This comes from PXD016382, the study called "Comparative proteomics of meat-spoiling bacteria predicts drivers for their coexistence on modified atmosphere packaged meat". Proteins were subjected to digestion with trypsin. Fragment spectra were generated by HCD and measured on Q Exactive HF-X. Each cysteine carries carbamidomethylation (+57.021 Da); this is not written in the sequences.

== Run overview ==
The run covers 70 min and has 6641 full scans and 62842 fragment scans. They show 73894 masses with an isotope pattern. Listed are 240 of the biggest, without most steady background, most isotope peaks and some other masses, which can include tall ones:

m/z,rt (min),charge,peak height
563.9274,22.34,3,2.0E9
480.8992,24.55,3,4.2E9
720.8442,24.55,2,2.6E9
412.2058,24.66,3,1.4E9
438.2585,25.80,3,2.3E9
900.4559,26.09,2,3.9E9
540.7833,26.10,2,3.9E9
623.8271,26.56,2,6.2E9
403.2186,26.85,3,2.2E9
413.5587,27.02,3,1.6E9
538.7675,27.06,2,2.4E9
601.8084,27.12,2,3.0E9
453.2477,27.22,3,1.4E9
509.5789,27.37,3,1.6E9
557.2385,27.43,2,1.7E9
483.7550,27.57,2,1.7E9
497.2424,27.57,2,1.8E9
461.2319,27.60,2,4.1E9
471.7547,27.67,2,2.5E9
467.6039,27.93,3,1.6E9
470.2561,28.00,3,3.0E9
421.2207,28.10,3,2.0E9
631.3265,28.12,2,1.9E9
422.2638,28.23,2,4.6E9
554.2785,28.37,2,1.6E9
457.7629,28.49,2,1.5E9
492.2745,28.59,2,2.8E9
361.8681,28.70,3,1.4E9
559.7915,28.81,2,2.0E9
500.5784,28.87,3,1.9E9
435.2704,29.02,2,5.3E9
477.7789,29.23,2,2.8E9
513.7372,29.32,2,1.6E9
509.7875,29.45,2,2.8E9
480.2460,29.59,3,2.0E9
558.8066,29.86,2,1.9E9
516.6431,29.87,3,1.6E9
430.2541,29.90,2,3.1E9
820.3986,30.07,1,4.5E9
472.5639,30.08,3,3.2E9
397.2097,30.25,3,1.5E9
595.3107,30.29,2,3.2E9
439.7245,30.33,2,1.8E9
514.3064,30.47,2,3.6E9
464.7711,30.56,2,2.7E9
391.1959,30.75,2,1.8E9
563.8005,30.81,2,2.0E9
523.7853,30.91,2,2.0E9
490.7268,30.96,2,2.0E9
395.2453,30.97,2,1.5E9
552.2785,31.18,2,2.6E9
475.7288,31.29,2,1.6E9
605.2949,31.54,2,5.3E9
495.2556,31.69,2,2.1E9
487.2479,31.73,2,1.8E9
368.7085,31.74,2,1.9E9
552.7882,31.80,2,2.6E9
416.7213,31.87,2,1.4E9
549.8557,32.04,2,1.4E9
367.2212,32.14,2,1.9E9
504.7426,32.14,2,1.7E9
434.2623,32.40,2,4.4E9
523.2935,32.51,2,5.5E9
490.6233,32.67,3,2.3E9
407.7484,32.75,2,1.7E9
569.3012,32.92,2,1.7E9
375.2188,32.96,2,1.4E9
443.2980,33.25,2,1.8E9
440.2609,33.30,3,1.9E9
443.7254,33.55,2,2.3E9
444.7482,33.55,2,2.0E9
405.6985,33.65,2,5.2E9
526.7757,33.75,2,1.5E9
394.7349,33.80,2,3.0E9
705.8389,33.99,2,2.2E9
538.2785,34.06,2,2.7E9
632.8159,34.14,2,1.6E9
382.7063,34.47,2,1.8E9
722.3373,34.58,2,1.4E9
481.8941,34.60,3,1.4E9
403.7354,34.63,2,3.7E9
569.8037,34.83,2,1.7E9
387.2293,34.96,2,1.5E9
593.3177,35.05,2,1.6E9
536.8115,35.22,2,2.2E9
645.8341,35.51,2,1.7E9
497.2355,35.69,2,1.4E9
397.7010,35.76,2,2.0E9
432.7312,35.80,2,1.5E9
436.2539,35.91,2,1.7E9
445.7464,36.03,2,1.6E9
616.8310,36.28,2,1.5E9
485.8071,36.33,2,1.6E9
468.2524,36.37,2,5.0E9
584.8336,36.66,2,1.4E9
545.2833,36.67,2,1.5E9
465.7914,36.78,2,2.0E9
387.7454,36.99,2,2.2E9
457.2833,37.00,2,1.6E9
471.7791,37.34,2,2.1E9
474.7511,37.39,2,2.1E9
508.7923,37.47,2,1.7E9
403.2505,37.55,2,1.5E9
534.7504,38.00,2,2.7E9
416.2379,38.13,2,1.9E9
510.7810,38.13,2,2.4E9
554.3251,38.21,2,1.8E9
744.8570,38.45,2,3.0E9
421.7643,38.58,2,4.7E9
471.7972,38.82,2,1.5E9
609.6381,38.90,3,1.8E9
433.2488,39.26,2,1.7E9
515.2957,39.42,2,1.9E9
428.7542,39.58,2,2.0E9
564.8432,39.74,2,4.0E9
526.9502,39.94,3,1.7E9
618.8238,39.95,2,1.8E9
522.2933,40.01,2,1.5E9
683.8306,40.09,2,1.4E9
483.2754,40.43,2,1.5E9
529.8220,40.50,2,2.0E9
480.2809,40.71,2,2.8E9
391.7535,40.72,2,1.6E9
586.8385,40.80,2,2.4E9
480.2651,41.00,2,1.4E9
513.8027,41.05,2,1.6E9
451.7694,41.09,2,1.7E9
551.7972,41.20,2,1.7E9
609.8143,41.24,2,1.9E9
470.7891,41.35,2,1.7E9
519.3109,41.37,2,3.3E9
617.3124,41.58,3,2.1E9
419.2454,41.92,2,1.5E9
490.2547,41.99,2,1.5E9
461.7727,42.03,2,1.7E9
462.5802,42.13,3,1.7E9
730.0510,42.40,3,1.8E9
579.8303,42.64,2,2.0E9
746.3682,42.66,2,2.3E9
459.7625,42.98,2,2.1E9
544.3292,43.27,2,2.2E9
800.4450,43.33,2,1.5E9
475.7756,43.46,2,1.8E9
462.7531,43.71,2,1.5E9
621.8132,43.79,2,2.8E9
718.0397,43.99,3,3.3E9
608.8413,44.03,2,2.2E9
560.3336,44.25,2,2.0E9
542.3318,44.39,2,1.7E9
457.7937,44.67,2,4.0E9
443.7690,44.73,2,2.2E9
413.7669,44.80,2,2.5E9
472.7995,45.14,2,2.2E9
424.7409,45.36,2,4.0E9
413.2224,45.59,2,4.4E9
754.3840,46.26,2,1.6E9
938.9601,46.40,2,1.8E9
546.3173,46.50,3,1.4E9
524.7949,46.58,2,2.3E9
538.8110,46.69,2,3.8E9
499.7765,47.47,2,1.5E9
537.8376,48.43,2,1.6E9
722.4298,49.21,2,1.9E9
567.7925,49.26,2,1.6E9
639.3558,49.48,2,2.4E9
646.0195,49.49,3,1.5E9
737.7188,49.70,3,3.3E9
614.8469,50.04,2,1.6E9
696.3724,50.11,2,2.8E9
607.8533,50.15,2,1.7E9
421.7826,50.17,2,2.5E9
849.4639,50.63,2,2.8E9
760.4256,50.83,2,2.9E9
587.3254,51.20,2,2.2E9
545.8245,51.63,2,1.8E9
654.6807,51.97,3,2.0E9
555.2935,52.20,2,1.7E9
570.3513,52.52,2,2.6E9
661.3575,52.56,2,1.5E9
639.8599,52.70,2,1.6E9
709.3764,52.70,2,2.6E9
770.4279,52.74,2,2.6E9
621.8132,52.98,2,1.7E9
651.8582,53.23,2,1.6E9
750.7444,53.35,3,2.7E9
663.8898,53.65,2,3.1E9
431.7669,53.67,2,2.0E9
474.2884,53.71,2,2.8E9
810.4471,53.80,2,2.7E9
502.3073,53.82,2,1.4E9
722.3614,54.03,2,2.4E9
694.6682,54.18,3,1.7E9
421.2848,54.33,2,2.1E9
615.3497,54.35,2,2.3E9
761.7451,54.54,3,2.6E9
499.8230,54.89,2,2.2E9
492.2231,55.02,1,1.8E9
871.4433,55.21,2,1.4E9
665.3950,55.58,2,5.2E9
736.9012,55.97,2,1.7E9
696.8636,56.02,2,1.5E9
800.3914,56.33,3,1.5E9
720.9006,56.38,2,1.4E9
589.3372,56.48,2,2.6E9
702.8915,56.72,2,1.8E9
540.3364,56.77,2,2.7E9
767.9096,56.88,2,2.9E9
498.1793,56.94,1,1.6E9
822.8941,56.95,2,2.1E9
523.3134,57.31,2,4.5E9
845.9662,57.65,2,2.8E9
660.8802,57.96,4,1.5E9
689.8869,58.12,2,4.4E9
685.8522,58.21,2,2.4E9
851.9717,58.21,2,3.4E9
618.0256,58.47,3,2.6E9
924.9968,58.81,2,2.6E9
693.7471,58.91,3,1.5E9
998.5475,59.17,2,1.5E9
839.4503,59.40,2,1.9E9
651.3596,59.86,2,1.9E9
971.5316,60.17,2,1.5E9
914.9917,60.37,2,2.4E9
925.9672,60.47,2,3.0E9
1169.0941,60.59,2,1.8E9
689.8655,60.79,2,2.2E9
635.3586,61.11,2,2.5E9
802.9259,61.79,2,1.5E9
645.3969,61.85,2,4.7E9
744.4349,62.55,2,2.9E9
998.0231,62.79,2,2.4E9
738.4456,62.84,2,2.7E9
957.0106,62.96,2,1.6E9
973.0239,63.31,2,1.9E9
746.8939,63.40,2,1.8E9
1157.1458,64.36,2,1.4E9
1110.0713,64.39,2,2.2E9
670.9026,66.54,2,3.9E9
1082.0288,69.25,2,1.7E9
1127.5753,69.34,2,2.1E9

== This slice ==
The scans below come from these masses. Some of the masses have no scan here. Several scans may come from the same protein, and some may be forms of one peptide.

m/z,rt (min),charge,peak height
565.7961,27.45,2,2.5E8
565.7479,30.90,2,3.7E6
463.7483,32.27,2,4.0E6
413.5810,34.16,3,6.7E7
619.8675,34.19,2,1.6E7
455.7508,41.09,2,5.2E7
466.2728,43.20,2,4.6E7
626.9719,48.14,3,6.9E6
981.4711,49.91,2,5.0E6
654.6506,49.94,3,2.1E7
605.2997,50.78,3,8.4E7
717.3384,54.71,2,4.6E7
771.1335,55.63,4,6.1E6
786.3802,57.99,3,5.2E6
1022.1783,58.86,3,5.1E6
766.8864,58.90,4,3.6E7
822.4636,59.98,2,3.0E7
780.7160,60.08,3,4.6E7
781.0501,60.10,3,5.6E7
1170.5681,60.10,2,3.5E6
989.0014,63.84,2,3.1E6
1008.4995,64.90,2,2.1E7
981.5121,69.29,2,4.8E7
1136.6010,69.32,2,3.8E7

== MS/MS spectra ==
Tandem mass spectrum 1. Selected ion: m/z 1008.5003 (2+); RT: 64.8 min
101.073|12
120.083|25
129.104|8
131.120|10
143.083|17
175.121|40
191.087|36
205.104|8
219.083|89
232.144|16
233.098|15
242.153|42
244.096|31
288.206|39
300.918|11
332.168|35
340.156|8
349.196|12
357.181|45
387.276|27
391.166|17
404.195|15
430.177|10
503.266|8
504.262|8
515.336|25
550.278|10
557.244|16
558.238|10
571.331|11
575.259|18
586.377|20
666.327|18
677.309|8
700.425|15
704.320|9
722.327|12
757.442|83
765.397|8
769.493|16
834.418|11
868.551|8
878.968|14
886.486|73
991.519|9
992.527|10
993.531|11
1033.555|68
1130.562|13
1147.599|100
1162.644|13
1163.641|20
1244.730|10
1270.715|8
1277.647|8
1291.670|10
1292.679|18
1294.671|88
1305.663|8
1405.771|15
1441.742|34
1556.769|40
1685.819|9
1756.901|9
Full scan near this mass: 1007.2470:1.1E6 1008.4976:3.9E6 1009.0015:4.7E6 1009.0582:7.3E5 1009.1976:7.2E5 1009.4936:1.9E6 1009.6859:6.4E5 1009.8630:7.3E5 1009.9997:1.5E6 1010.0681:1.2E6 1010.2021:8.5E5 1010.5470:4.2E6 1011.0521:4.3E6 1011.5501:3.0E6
Fragment ions:
* 175.121 = y1
* 288.206 = y2
* 387.276 = y3
* 515.336 = y4
* 586.377 = y5
* 700.425 = y6
* 757.442 = y7
* 886.486 = y8
* 1033.555 = y9
* 1147.599 = y10
* 1294.671 = y11
* 1441.742 = y12
* 1556.769 = y13
* 219.083 = b2
* 332.168 = b3
* 575.259 = b5
* 722.327 = b6
* 1277.647 = y11-NH3
* 557.244 = b5-H2O
* 704.320 = b6-H2O
* 191.087 = a2
* 242.153 = int LQ
* 244.096 = int QD
* 357.181 = int LQD
* 391.166 = int QDF
* 101.073 = imm Q
* 120.083 = imm F
Best match: SMLQDFFNFEGNAQVLR
Chance of being right: 0.99

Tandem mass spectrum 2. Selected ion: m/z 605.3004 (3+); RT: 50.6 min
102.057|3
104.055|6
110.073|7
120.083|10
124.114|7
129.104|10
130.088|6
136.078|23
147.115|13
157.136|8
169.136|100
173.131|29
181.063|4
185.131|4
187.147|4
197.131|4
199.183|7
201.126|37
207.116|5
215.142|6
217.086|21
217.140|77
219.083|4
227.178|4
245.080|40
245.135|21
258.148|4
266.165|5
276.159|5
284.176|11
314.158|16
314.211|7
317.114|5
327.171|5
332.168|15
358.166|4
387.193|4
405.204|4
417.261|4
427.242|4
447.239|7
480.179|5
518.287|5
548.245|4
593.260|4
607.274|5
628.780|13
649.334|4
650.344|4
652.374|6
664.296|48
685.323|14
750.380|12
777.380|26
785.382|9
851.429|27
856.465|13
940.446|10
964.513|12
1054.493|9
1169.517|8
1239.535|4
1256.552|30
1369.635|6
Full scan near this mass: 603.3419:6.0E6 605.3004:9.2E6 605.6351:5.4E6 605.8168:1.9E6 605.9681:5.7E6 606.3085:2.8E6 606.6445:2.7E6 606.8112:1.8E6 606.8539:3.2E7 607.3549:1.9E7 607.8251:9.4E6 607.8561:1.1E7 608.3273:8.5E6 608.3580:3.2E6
Fragment ions:
* 147.115 = y1
* 284.176 = y2
* 447.239 = y3
* 607.274 = y4
* 664.296 = y5
* 777.380 = y6
* 940.446 = y7
* 1054.493 = y8
* 1169.517 = y9
* 1256.552 = y10
* 628.780 = y10++
* 1369.635 = y11
* 685.323 = y11++
* 785.382 = y13++
* 245.135 = b2
* 332.168 = b3
* 129.104 = y1-H2O
* 130.088 = y1-NH3
* 266.165 = y2-H2O
* 1239.535 = y10-NH3
* 314.158 = b3-H2O
* 427.242 = b4-H2O
* 217.140 = a2
* 173.131 = int SL-CO
* 199.183 = int LI-CO
* 201.126 = int SL
* 219.083 = int MS
* 227.178 = int LI
* 314.211 = int SLI
* 317.114 = int SDN
* 480.179 = int SDNY
* 104.055 = imm M
* 110.073 = imm H
* 136.078 = imm Y
Best match: LMSLISDNYIGCYHK
Chance of being right: 0.99
Further peaks fit a co-eluting peptide: DEITTMLEEK [z=2] - b2 245.080, y2 276.159, b3 358.166, y3 405.204, y4 518.287, y5 649.334, y6 750.380, y7 851.429, y8 964.513

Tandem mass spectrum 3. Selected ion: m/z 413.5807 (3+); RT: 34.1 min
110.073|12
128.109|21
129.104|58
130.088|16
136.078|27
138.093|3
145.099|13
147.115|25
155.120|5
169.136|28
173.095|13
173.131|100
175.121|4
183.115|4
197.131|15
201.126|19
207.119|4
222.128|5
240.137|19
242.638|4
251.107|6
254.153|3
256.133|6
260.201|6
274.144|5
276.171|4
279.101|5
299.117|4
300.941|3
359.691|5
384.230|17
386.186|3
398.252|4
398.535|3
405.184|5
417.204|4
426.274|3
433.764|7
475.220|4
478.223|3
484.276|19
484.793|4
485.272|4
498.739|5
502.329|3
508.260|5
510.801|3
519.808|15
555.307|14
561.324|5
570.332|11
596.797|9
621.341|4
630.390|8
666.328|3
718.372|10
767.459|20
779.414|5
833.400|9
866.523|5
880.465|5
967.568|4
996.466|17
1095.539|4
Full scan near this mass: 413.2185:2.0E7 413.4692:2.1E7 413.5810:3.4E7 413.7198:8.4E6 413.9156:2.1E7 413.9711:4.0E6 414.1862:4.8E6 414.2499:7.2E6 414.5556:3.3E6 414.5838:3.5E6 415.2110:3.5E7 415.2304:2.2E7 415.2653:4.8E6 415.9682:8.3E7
Fragment ions:
* 147.115 = y1
* 260.201 = y2
* 502.329 = y4
* 630.390 = y5
* 384.230 = y6++
* 866.523 = y7
* 433.764 = y7++
* 967.568 = y8
* 519.808 = y9++
* 570.332 = y10++
* 201.126 = b2
* 129.104 = y1-H2O
* 130.088 = y1-NH3
* 510.801 = y9-H2O++
* 561.324 = y10-H2O++
* 183.115 = b2-H2O
* 254.153 = b3-H2O
* 173.131 = a2
* 145.099 = int TA-CO
* 173.095 = int TA
* 256.133 = int TAT-H2O
* 274.144 = int TAT
* 508.260 = int HQEL
* 110.073 = imm H
Best match: VTATVHQELIK
Chance of being right: 0.99
Further peaks fit a co-eluting peptide: SIEKPVYDYAAHTR [z=4] - y1 175.121, y2 276.171, y5 555.307, y6 718.372, y7 833.400, y8 996.466, y9 1095.539

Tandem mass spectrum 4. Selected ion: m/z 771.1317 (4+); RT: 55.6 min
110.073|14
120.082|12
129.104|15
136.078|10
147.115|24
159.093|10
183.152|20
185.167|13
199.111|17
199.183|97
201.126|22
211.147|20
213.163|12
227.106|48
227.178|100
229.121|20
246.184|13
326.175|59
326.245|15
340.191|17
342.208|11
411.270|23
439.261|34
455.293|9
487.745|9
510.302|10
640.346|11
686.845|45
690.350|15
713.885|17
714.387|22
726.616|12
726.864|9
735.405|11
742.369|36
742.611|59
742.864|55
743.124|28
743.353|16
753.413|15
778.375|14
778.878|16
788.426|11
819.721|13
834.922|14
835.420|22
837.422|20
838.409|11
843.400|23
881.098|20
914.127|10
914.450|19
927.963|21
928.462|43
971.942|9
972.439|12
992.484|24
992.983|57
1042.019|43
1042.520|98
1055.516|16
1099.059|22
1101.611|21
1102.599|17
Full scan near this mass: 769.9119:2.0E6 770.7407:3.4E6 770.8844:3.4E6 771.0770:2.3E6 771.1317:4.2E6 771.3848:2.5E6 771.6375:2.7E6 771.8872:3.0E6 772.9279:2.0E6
Fragment ions:
* 690.350 = y6
* 837.422 = y7
* 487.745 = y8++
* 686.845 = y12++
* 972.439 = y17++
* 914.450 = y25+++
* 742.611 = y27++++
* 211.147 = b2
* 340.191 = b3
* 439.261 = b4
* 183.152 = a2
* 110.073 = imm H
* 120.082 = imm F
* 742.864 = y27++++ iso1
Best match: IPEVLACAGLLHDM[Oxidation]GN[Deamidated]PPFGHFGEESIR as its M+1 isotope
Chance of being right: 0.70
Close rivals: IPEVLACAGLLHDM[Oxidation]GNPPFGHFGEESIR as its M+2 isotope (0.20)
Deamidation and a 13C precursor both add about 1 Da.

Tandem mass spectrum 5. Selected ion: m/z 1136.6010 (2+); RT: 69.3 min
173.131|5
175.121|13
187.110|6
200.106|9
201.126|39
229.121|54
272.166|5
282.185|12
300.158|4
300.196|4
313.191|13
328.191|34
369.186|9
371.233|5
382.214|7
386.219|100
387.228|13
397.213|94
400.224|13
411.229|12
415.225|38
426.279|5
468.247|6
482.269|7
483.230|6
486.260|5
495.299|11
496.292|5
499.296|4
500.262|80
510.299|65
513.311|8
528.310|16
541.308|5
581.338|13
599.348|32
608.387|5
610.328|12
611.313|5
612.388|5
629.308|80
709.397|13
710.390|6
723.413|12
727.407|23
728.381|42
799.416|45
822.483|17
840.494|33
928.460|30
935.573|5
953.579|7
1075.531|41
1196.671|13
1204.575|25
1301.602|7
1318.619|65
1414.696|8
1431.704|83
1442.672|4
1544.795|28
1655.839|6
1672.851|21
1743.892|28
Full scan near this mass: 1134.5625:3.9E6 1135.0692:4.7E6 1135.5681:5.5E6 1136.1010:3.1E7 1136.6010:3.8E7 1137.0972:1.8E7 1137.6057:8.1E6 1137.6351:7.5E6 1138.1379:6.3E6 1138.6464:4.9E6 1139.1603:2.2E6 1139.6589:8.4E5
Fragment ions:
* 175.121 = y1
* 386.219 = y3
* 500.262 = y4
* 629.308 = y5
* 728.381 = y6
* 799.416 = y7
* 928.460 = y8
* 1075.531 = y9
* 1204.575 = y10
* 1318.619 = y11
* 1431.704 = y12
* 1544.795 = y13
* 1672.851 = y14
* 1743.892 = y15
* 229.121 = b2
* 328.191 = b3
* 415.225 = b4
* 528.310 = b5
* 599.348 = b6
* 727.407 = b7
* 840.494 = b8
* 953.579 = b9
* 1196.671 = b11
* 1301.602 = y11-NH3
* 1655.839 = y14-NH3
* 397.213 = b4-H2O
* 510.299 = b5-H2O
* 581.338 = b6-H2O
* 709.397 = b7-H2O
* 822.483 = b8-H2O
* 935.573 = b9-H2O
* 201.126 = a2
* 300.196 = a3
* 387.228 = a4
* 187.110 = int VS
* 200.106 = int AQ
* 272.166 = int SIA
* 300.158 = int EAV
* 313.191 = int IAQ
* 371.233 = int VSIA
* 400.224 = int SIAQ
* 426.279 = int IAQI
Best match: DIVSIAQILNEFEAVENPNR as its M+1 isotope
Chance of being right: 0.99

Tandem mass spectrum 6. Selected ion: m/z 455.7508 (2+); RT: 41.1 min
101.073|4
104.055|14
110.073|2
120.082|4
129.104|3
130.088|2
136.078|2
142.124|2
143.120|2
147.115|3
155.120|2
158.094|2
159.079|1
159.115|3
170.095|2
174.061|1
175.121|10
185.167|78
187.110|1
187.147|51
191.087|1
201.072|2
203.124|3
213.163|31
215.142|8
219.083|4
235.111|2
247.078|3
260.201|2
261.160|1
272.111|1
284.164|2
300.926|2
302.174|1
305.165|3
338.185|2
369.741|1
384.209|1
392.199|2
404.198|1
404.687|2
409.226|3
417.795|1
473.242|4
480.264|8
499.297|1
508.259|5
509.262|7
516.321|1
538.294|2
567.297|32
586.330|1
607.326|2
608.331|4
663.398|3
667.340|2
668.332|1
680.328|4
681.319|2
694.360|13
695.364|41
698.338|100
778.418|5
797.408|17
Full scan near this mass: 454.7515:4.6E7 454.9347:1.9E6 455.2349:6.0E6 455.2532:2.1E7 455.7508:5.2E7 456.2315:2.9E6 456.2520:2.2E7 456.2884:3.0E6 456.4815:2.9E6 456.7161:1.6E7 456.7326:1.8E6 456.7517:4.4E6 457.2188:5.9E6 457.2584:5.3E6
Fragment ions:
* 175.121 = y1
* 409.226 = y3
* 480.264 = y4
* 567.297 = y5
* 698.338 = y6
* 797.408 = y7
* 213.163 = b2
* 158.094 = y1-NH3
* 305.165 = y2-NH3
* 392.199 = y3-NH3
* 680.328 = y6-H2O
* 185.167 = a2
* 159.079 = int SA
* 191.087 = int MS-CO
* 201.072 = int MS-H2O
* 219.083 = int MS
* 235.111 = int SF
* 104.055 = imm M
* 120.082 = imm F
Best match: IVMSASFR
Chance of being right: 0.99
Further peaks fit a co-eluting peptide: TISVGFER [z=2] - b2 215.142, b3 302.174, y4 508.259, y5 607.326, y6 694.360

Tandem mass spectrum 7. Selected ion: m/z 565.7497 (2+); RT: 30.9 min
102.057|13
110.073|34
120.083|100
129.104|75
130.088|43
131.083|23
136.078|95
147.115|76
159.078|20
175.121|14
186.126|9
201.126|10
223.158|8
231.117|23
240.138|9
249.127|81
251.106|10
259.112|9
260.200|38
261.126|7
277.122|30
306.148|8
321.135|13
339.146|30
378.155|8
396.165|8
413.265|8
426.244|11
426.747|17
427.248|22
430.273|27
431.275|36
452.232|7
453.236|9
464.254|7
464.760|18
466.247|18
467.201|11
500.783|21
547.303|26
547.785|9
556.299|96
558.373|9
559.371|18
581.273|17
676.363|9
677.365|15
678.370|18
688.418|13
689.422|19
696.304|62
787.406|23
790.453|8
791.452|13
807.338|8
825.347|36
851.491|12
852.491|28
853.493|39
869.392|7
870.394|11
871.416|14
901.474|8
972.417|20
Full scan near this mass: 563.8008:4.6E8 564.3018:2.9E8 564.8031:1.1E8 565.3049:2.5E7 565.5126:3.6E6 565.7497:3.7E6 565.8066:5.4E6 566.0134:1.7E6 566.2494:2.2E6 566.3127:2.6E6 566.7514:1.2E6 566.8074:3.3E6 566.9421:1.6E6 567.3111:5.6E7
Fragment ions:
* 175.121 = y1
* 466.247 = y3
* 581.273 = y4
* 696.304 = y5
* 825.347 = y6
* 972.417 = y7
* 159.078 = b2
* 306.148 = b3
* 807.338 = y6-H2O
* 131.083 = a2
* 102.057 = imm E
* 120.083 = imm F
* 136.078 = imm Y
Best match: SAFEN[Deamidated]DYQR
Chance of being right: 0.99

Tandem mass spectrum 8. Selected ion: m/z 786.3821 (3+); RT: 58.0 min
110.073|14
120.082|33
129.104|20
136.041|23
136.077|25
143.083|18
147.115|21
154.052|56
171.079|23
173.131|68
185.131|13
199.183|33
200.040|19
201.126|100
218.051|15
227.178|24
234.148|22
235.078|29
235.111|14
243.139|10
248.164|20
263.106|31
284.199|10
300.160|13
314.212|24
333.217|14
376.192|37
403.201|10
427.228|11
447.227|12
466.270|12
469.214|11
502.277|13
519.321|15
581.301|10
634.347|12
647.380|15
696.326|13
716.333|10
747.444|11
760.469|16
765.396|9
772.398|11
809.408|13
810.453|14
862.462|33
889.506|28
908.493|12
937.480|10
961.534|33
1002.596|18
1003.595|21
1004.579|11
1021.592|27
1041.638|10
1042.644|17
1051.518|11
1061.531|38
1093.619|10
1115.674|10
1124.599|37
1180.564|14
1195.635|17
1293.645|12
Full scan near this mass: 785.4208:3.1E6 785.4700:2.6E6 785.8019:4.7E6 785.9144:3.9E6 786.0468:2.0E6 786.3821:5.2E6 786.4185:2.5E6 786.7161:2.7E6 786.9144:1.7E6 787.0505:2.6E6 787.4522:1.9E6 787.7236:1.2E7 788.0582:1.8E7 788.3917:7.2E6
Fragment ions:
* 147.115 = y1
* 248.164 = y2
* 466.270 = y4
* 581.301 = y5
* 696.326 = y6
* 809.408 = y7
* 937.480 = y8
* 1051.518 = y9
* 1180.564 = y10
* 1293.645 = y11
* 772.398 = y13++
* 1061.531 = y19++
* 235.078 = b2
* 129.104 = y1-H2O
* 171.079 = b2-CH4SO
* 110.073 = imm H
* 120.082 = imm F
* 136.077 = imm Y
Best match: SM[Oxidation]GGMVAYHLLENQLDDAFTK as its M+1 isotope
Chance of being right: 0.99

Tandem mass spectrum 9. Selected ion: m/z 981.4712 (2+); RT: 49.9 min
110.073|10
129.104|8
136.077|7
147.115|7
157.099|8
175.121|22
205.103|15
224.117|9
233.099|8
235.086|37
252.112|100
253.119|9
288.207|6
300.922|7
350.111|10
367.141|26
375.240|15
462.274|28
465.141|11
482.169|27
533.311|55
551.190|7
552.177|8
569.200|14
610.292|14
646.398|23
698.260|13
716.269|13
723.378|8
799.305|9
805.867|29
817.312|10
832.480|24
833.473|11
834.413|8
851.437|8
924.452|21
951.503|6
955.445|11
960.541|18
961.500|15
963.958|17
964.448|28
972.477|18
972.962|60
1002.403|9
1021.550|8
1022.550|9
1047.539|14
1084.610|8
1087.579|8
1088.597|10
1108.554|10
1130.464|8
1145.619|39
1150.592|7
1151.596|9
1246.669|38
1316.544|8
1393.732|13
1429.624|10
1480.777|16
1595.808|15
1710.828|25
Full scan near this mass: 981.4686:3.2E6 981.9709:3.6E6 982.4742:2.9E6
Fragment ions:
* 175.121 = y1
* 288.207 = y2
* 375.240 = y3
* 462.274 = y4
* 533.311 = y5
* 646.398 = y6
* 832.480 = y7
* 960.541 = y8
* 1088.597 = y9
* 1145.619 = y10
* 1246.669 = y11
* 1393.732 = y12
* 1480.777 = y13
* 1595.808 = y14
* 1710.828 = y15
* 924.452 = y16++
* 252.112 = b2
* 367.141 = b3
* 482.169 = b4
* 569.200 = b5
* 716.269 = b6
* 1002.403 = b9
* 1130.464 = b10
* 1316.544 = b11
* 1429.624 = b12
* 235.086 = b2-NH3
* 350.111 = b3-NH3
* 465.141 = b4-NH3
* 551.190 = b5-H2O
* 552.177 = b5-NH3
* 698.260 = b6-H2O
* 799.305 = b7-H2O
* 224.117 = a2
* 972.962 = precursor-NH3++
* 110.073 = imm H
Best match: NHDDSFTGQQWIASSLR
Chance of being right: 0.99

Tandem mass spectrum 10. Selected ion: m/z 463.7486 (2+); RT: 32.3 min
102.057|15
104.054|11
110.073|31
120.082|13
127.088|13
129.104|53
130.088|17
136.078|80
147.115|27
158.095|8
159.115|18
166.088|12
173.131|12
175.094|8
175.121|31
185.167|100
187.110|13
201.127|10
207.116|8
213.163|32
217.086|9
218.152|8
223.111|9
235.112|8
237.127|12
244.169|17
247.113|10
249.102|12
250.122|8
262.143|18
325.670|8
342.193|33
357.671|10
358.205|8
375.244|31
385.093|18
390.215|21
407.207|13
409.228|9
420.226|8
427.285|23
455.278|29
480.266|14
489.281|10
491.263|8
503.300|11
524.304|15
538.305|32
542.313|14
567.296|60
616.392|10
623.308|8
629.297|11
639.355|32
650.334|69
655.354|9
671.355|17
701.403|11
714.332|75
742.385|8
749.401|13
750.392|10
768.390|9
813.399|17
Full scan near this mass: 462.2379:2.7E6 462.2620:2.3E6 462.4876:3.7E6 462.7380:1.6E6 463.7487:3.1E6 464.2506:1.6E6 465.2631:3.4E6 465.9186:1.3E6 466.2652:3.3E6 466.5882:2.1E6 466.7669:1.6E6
Relative to scan 6, this peptide measures about 16.00 Da heavier. Shared peaks include scan 6's b2, y1, y3, y4 and y5. Moved by the same mass: scan 6's y6 to 714.332, y7 to 813.399.
Fragment ions:
* 175.121 = y1
* 409.228 = y3
* 480.266 = y4
* 567.296 = y5
* 714.332 = y6
* 357.671 = y6++
* 813.399 = y7
* 407.207 = y7++
* 213.163 = b2
* 158.095 = y1-NH3
* 650.334 = y6-CH4SO
* 325.670 = y6-CH4SO++
* 749.401 = y7-CH4SO
* 342.193 = b3-H2O
* 185.167 = a2
* 104.054 = imm M
* 120.082 = imm F
Best match: IVM[Oxidation]SASFR
Chance of being right: 0.99

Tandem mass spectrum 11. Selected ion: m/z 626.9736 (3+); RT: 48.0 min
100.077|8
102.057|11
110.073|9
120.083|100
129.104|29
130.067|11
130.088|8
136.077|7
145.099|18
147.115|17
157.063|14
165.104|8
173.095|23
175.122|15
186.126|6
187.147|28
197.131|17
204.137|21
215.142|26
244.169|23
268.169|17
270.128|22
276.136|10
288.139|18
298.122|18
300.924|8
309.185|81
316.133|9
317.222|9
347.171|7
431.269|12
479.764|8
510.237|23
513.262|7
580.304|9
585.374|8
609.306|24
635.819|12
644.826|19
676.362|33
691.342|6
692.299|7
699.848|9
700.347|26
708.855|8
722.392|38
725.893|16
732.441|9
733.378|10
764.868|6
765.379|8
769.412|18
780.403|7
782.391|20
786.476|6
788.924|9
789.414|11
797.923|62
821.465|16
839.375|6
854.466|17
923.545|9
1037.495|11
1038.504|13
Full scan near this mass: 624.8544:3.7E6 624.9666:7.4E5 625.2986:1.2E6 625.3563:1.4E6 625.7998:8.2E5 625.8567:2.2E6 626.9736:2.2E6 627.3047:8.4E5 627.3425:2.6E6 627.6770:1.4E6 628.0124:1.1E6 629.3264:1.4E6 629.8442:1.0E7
Fragment ions:
* 175.122 = y1
* 347.171 = y3
* 510.237 = y4
* 609.306 = y5
* 722.392 = y6
* 821.465 = y7
* 479.764 = y8++
* 580.304 = y10++
* 644.826 = y11++
* 708.855 = y12++
* 782.391 = y13++
* 316.133 = b2
* 635.819 = y11-H2O++
* 699.848 = y12-H2O++
* 700.347 = y12-NH3++
* 298.122 = b2-H2O
* 102.057 = a1
* 288.139 = a2
* 110.073 = imm H
* 120.083 = imm F
* 136.077 = imm Y
Best match: EWFQENSHVLVYGDR
Chance of being right: 0.99

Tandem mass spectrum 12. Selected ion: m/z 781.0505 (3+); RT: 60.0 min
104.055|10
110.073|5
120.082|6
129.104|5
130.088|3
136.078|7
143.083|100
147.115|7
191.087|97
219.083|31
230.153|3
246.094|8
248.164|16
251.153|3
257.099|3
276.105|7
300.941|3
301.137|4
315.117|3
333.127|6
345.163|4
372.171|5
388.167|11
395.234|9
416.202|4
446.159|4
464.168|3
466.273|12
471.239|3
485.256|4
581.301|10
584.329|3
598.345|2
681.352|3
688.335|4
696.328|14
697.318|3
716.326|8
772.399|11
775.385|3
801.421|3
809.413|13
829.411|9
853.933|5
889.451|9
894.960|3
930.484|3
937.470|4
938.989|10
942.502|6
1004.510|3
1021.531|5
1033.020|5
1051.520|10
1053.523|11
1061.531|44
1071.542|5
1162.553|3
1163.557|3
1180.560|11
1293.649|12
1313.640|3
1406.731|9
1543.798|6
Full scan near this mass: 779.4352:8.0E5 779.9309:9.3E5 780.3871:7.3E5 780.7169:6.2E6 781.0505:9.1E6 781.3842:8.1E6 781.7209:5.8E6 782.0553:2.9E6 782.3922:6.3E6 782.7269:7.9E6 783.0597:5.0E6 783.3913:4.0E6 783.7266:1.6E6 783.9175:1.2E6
Fragment ions:
* 147.115 = y1
* 248.164 = y2
* 395.234 = y3
* 466.273 = y4
* 581.301 = y5
* 696.328 = y6
* 809.413 = y7
* 937.470 = y8
* 1051.520 = y9
* 1180.560 = y10
* 1293.649 = y11
* 1406.731 = y12
* 1543.798 = y13
* 772.399 = y13++
* 853.933 = y14++
* 889.451 = y15++
* 938.989 = y16++
* 1004.510 = y17++
* 1033.020 = y18++
* 1061.531 = y19++
* 219.083 = b2
* 276.105 = b3
* 333.127 = b4
* 464.168 = b5
* 129.104 = y1-H2O
* 130.088 = y1-NH3
* 230.153 = y2-H2O
* 1162.553 = y10-H2O
* 315.117 = b4-H2O
* 446.159 = b5-H2O
* 191.087 = a2
* 246.094 = int MGG
* 251.153 = int HL
* 345.163 = int GGMV
* 372.171 = int AYH
* 471.239 = int VAYH
* 485.256 = int AYHL
* 104.055 = imm M
* 110.073 = imm H
* 120.082 = imm F
* 136.078 = imm Y
* 1163.557 = y10-H2O iso1
Best match: SMGGMVAYHLLENQLDDAFTK as its M+1 isotope
Chance of being right: 0.99

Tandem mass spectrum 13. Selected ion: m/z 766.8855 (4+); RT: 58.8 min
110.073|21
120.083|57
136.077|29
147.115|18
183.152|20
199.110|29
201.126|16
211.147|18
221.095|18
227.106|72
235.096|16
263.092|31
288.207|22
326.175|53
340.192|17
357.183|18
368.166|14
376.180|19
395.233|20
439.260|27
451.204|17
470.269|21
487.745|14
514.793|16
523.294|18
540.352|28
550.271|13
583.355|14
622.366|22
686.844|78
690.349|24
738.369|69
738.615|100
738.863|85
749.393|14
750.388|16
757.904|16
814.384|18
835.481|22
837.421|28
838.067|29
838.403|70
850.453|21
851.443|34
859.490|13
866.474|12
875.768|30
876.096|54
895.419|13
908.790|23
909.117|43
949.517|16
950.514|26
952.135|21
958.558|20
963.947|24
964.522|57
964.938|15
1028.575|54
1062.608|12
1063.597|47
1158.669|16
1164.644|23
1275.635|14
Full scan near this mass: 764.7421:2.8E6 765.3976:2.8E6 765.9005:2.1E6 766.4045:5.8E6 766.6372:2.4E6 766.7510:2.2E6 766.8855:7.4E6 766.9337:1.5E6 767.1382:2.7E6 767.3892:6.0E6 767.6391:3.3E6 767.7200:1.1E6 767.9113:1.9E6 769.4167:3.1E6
Fragment ions:
* 288.207 = y2
* 690.349 = y6
* 837.421 = y7
* 487.745 = y8++
* 1275.635 = y11
* 686.844 = y12++
* 895.419 = y16++
* 963.947 = y17++
* 814.384 = y22+++
* 838.067 = y23+++
* 875.768 = y24+++
* 908.790 = y25+++
* 738.369 = y27++++
* 211.147 = b2
* 340.192 = b3
* 439.260 = b4
* 183.152 = a2
* 326.175 = int PEV
* 110.073 = imm H
* 120.083 = imm F
* 738.615 = y27++++ iso1
* 738.863 = y27++++ iso2
* 838.403 = y23+++ iso1
* 876.096 = y24+++ iso1
* 909.117 = y25+++ iso1
Best match: IPEVLACAGLLHDMGNPPFGHFGEESIR as its M+1 isotope
Chance of being right: 0.90

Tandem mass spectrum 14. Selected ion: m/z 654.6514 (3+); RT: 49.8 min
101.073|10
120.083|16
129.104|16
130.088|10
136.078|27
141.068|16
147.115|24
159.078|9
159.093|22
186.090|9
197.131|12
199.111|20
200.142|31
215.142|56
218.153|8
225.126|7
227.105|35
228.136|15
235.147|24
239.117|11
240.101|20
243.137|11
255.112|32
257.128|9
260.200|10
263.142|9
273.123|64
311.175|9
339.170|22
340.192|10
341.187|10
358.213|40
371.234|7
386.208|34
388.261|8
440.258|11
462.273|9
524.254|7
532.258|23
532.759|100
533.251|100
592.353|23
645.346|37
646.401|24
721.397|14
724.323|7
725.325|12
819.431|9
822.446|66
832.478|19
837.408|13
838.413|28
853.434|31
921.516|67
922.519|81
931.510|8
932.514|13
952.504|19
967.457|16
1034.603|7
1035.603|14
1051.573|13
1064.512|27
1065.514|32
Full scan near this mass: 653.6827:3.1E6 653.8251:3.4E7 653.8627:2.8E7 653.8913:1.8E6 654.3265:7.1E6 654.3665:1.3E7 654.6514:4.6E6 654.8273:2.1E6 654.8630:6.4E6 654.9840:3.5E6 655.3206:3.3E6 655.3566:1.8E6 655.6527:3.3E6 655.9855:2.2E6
The same neutral mass as scan 9, in a different charge state and at about the same time. The peaks in common include that scan's y4, y6 and y7.
Fragment ions:
* 462.273 = y4
* 646.401 = y6
* 832.478 = y7
* 358.213 = y3-NH3
* 120.083 = imm F
* 159.093 = imm W
Best match: NHDDSFTGQQWIASSLR
Chance of being right: 0.60
Close rivals: something unlisted (0.40)

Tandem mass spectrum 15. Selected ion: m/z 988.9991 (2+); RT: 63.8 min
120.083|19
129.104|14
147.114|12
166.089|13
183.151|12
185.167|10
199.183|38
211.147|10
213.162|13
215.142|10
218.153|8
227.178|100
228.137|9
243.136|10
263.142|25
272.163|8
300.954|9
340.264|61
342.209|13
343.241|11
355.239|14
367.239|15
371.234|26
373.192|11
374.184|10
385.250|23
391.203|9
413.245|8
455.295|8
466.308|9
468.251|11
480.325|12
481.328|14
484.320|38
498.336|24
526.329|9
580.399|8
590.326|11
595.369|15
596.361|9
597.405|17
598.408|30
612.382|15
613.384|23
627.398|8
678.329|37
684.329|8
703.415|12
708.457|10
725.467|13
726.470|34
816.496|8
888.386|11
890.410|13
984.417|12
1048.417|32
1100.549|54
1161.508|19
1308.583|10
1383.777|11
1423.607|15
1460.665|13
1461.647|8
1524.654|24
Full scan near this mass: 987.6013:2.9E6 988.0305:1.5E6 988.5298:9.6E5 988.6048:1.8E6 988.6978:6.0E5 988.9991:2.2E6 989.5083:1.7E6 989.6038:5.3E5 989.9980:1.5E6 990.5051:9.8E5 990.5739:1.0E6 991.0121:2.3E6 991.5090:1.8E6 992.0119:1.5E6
Fragment ions:
* 147.114 = y1
* 218.153 = y2
* 468.251 = y4
* 684.329 = y6
* 888.386 = y8
* 1048.417 = y9
* 1161.508 = y10
* 1308.583 = y11
* 1423.607 = y12
* 1524.654 = y13
* 227.178 = b2
* 340.264 = b3
* 816.496 = b7
* 129.104 = y1-H2O
* 984.417 = y9-CH4SO
* 199.183 = a2
* 120.083 = imm F
Best match: LLLITDFICGM[Oxidation]TDSYAK
Chance of being right: 0.99

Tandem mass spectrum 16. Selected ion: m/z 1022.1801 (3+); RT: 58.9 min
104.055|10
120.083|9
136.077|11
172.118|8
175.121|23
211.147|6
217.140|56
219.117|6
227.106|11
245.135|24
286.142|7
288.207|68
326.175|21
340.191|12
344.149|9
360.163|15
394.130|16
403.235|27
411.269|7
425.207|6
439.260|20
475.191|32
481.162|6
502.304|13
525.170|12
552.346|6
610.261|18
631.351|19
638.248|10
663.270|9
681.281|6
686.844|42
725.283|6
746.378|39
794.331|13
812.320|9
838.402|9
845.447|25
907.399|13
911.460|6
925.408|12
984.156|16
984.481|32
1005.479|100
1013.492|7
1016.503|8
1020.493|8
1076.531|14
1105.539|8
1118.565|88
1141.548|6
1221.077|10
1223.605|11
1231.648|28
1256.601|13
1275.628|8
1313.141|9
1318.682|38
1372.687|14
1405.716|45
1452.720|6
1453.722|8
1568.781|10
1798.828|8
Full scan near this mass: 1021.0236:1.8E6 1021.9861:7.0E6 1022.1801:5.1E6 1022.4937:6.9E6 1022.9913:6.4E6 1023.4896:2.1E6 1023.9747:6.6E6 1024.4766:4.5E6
Fragment ions:
* 175.121 = y1
* 288.207 = y2
* 1275.628 = y11
* 1372.687 = y12
* 686.844 = y12++
* 1020.493 = y18++
* 1105.539 = y20++
* 1221.077 = y22++
* 1256.601 = y23++
* 1313.141 = y24++
* 984.156 = y27+++
* 211.147 = b2
* 340.191 = b3
* 439.260 = b4
* 552.346 = b5
* 1013.492 = y9-H2O
* 326.175 = int PEV
* 104.055 = imm M
* 120.083 = imm F
Best match: IPEVLACAGLLHDMGNPPFGHFGEESIR as its M+1 isotope
Chance of being right: 0.90

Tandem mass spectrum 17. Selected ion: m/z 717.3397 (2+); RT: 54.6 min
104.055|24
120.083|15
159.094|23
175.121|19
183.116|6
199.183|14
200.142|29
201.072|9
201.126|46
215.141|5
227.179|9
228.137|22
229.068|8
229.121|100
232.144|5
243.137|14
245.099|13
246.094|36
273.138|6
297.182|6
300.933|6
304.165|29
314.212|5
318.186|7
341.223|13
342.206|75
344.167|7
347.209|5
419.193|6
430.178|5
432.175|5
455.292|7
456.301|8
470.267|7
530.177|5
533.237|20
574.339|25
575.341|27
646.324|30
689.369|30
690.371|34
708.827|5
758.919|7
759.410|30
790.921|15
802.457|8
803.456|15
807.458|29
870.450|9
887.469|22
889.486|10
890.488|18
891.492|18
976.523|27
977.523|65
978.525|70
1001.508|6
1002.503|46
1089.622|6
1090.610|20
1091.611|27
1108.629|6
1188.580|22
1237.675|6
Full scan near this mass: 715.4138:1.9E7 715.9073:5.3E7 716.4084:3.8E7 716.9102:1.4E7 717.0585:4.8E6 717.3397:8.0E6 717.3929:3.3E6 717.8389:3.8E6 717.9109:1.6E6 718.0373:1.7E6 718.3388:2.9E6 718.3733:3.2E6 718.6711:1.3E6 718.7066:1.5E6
Fragment ions:
* 175.121 = y1
* 304.165 = y2
* 419.193 = y3
* 533.237 = y4
* 646.324 = y5
* 759.410 = y6
* 887.469 = y7
* 1002.503 = y8
* 1188.580 = y9
* 246.094 = b2
* 432.175 = b3
* 870.450 = y7-NH3
* 229.068 = b2-NH3
* 530.177 = b4-NH3
* 708.827 = precursor-NH3++
* 430.178 = int WDQ
* 104.055 = imm M
* 159.094 = imm W
Best match: MNWDQLLNDER
Chance of being right: 0.99
Further peaks fit a co-eluting peptide: NLIEVPM[Oxidation]VESTIPHEVIGR [z=3] - b2 228.137, y2 232.144, b3 341.223, b4 470.267, y7 807.458, y10 1108.629, y11 1237.675

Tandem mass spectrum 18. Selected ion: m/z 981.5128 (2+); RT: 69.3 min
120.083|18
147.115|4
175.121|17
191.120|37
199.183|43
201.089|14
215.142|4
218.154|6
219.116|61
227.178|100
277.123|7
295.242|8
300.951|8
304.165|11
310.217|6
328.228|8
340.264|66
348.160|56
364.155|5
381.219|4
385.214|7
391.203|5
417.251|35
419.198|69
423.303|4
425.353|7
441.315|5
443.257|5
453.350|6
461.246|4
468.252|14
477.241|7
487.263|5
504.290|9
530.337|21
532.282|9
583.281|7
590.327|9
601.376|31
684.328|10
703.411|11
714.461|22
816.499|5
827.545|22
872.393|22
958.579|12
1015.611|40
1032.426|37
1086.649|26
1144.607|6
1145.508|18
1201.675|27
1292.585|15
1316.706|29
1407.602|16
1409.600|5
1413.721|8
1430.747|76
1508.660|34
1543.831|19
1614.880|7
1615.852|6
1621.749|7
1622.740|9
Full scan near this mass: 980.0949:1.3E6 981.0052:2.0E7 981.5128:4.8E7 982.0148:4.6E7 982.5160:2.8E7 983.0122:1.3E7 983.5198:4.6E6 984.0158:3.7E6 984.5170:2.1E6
Fragment ions:
* 147.115 = y1
* 218.154 = y2
* 381.219 = y3
* 468.252 = y4
* 583.281 = y5
* 684.328 = y6
* 872.393 = y8
* 1032.426 = y9
* 1145.508 = y10
* 1292.585 = y11
* 1407.602 = y12
* 1508.660 = y13
* 1621.749 = y14
* 227.178 = b2
* 340.264 = b3
* 453.350 = b4
* 816.499 = b7
* 199.183 = a2
* 425.353 = a4
* 310.217 = int LIT-H2O
* 328.228 = int LIT
* 364.155 = int TDF
* 441.315 = int LLIT
* 443.257 = int LITD
* 477.241 = int ITDF
* 120.083 = imm F
* 1622.740 = y14 iso1
Best match: LLLITDFICGMTDSYAK as its M+1 isotope
Chance of being right: 0.99

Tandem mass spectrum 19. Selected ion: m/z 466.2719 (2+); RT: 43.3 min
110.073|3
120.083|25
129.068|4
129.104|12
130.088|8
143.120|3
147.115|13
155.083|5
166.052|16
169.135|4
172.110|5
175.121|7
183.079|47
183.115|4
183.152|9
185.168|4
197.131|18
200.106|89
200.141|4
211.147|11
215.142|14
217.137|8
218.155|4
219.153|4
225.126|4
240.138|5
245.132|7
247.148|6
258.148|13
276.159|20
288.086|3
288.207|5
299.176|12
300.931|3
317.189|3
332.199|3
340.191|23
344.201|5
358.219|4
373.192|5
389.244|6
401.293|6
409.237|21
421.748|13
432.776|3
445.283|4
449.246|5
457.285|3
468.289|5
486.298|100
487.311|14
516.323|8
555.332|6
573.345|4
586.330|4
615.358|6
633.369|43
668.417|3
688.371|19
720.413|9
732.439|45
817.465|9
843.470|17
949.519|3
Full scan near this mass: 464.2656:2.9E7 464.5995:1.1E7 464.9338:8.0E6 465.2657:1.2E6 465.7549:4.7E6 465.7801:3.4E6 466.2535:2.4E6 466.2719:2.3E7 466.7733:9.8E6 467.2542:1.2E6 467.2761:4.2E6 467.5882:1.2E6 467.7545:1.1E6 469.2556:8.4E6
Fragment ions:
* 147.115 = y1
* 276.159 = y2
* 389.244 = y3
* 486.298 = y4
* 633.369 = y5
* 317.189 = y5++
* 732.439 = y6
* 200.106 = b2
* 299.176 = b3
* 129.104 = y1-H2O
* 130.088 = y1-NH3
* 258.148 = y2-H2O
* 468.289 = y4-H2O
* 615.358 = y5-H2O
* 843.470 = y7-NH3
* 421.748 = y7-H2O++
* 183.079 = b2-NH3
* 172.110 = a2
* 183.152 = int PL-CO
* 211.147 = int PL
* 217.137 = int FP-CO
* 219.153 = int VF-CO
* 245.132 = int FP
* 247.148 = int VF
* 340.191 = int PLE
* 344.201 = int VFP
* 358.219 = int FPL
* 457.285 = int VFPL
* 120.083 = imm F
Best match: AQVFPLEK
Chance of being right: 0.99

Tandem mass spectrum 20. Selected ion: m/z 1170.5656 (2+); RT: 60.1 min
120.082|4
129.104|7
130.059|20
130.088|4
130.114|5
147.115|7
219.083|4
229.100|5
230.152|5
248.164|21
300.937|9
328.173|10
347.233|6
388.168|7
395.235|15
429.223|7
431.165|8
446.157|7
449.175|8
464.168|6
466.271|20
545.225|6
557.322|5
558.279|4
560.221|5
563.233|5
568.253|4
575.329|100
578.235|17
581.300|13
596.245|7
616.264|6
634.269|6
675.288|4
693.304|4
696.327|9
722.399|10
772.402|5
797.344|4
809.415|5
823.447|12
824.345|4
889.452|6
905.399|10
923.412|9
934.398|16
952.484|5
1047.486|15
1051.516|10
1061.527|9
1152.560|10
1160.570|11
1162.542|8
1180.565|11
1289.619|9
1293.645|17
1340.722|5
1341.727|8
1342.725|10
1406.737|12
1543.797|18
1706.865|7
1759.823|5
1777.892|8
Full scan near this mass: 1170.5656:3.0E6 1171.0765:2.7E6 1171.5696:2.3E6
Fragment ions:
* 147.115 = y1
* 248.164 = y2
* 395.235 = y3
* 466.271 = y4
* 581.300 = y5
* 696.327 = y6
* 809.415 = y7
* 1051.516 = y9
* 1180.565 = y10
* 1293.645 = y11
* 1406.737 = y12
* 1543.797 = y13
* 772.402 = y13++
* 1706.865 = y14
* 1777.892 = y15
* 889.452 = y15++
* 1061.527 = y19++
* 219.083 = b2
* 464.168 = b5
* 563.233 = b6
* 634.269 = b7
* 797.344 = b8
* 934.398 = b9
* 1047.486 = b10
* 1160.570 = b11
* 1289.619 = b12
* 1759.823 = b16
* 129.104 = y1-H2O
* 130.088 = y1-NH3
* 230.152 = y2-H2O
* 1162.542 = y10-H2O
* 446.157 = b5-H2O
* 545.225 = b6-H2O
* 616.264 = b7-H2O
* 449.175 = int DDAF
* 120.082 = imm F
Best match: SMGGMVAYHLLENQLDDAFTK
Chance of being right: 0.99

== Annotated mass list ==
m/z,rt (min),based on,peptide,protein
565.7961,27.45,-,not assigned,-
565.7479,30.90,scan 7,SAFEN[Deamidated]DYQR,Deoxyguanosinetriphosphate triphosphohydrolase (A0AAW9K611)
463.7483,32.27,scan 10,IVM[Oxidation]SASFR,Deoxyguanosinetriphosphate triphosphohydrolase (A0AAW9K611)
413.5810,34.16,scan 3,VTATVHQELIK,Deoxyguanosinetriphosphate triphosphohydrolase (A0AAW9K611)
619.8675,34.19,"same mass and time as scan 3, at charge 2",VTATVHQELIK,Deoxyguanosinetriphosphate triphosphohydrolase (A0AAW9K611)
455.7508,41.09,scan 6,IVMSASFR,Deoxyguanosinetriphosphate triphosphohydrolase (A0AAW9K611)
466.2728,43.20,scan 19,AQVFPLEK,Deoxyguanosinetriphosphate triphosphohydrolase (A0AAW9K611)
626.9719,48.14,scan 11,EWFQENSHVLVYGDR,Deoxyguanosinetriphosphate triphosphohydrolase (A0AAW9K611)
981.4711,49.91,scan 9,NHDDSFTGQQWIASSLR,Deoxyguanosinetriphosphate triphosphohydrolase (A0AAW9K611)
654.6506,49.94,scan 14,NHDDSFTGQQWIASSLR (uncertain),"Deoxyguanosinetriphosphate triphosphohydrolase (A0AAW9K611), if the peptide is right"
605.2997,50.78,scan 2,LMSLISDNYIGCYHK,Deoxyguanosinetriphosphate triphosphohydrolase (A0AAW9K611)
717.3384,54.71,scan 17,MNWDQLLNDER,Deoxyguanosinetriphosphate triphosphohydrolase (A0AAW9K611)
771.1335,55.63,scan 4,IPEVLACAGLLHDM[Oxidation]GN[Deamidated]PPFGHFGEESIR as its M+1 isotope (uncertain),Deoxyguanosinetriphosphate triphosphohydrolase (A0AAW9K611)
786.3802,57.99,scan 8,SM[Oxidation]GGMVAYHLLENQLDDAFTK as its M+1 isotope,Deoxyguanosinetriphosphate triphosphohydrolase (A0AAW9K611)
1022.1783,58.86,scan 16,IPEVLACAGLLHDMGNPPFGHFGEESIR as its M+1 isotope,Deoxyguanosinetriphosphate triphosphohydrolase (A0AAW9K611)
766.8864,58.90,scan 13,IPEVLACAGLLHDMGNPPFGHFGEESIR as its M+1 isotope,Deoxyguanosinetriphosphate triphosphohydrolase (A0AAW9K611)
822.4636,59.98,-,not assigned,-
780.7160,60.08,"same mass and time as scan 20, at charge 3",SMGGMVAYHLLENQLDDAFTK,Deoxyguanosinetriphosphate triphosphohydrolase (A0AAW9K611)
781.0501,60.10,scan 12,SMGGMVAYHLLENQLDDAFTK as its M+1 isotope,Deoxyguanosinetriphosphate triphosphohydrolase (A0AAW9K611)
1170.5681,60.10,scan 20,SMGGMVAYHLLENQLDDAFTK,Deoxyguanosinetriphosphate triphosphohydrolase (A0AAW9K611)
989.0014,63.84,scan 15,LLLITDFICGM[Oxidation]TDSYAK,Deoxyguanosinetriphosphate triphosphohydrolase (A0AAW9K611)
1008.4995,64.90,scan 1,SMLQDFFNFEGNAQVLR,Deoxyguanosinetriphosphate triphosphohydrolase (A0AAW9K611)
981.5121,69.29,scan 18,LLLITDFICGMTDSYAK as its M+1 isotope,Deoxyguanosinetriphosphate triphosphohydrolase (A0AAW9K611)
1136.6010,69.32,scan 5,DIVSIAQILNEFEAVENPNR as its M+1 isotope,Deoxyguanosinetriphosphate triphosphohydrolase (A0AAW9K611)

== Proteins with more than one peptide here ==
- Scans 1, 2, 3, 4, 5, 6, 7, 8, 9, 10, 11, 12, 13, 15, 16, 17, 18, 19 and 20: 13 peptides of Deoxyguanosinetriphosphate triphosphohydrolase (RAK27_15375, A0AAW9K611). These scans cover residues 1-11, 27-43, 49-56, 76-96, 102-144, 153-169, 263-293, 300-316, 410-424 and 439-455 of its 465 residues. Scan 14 may belong here too.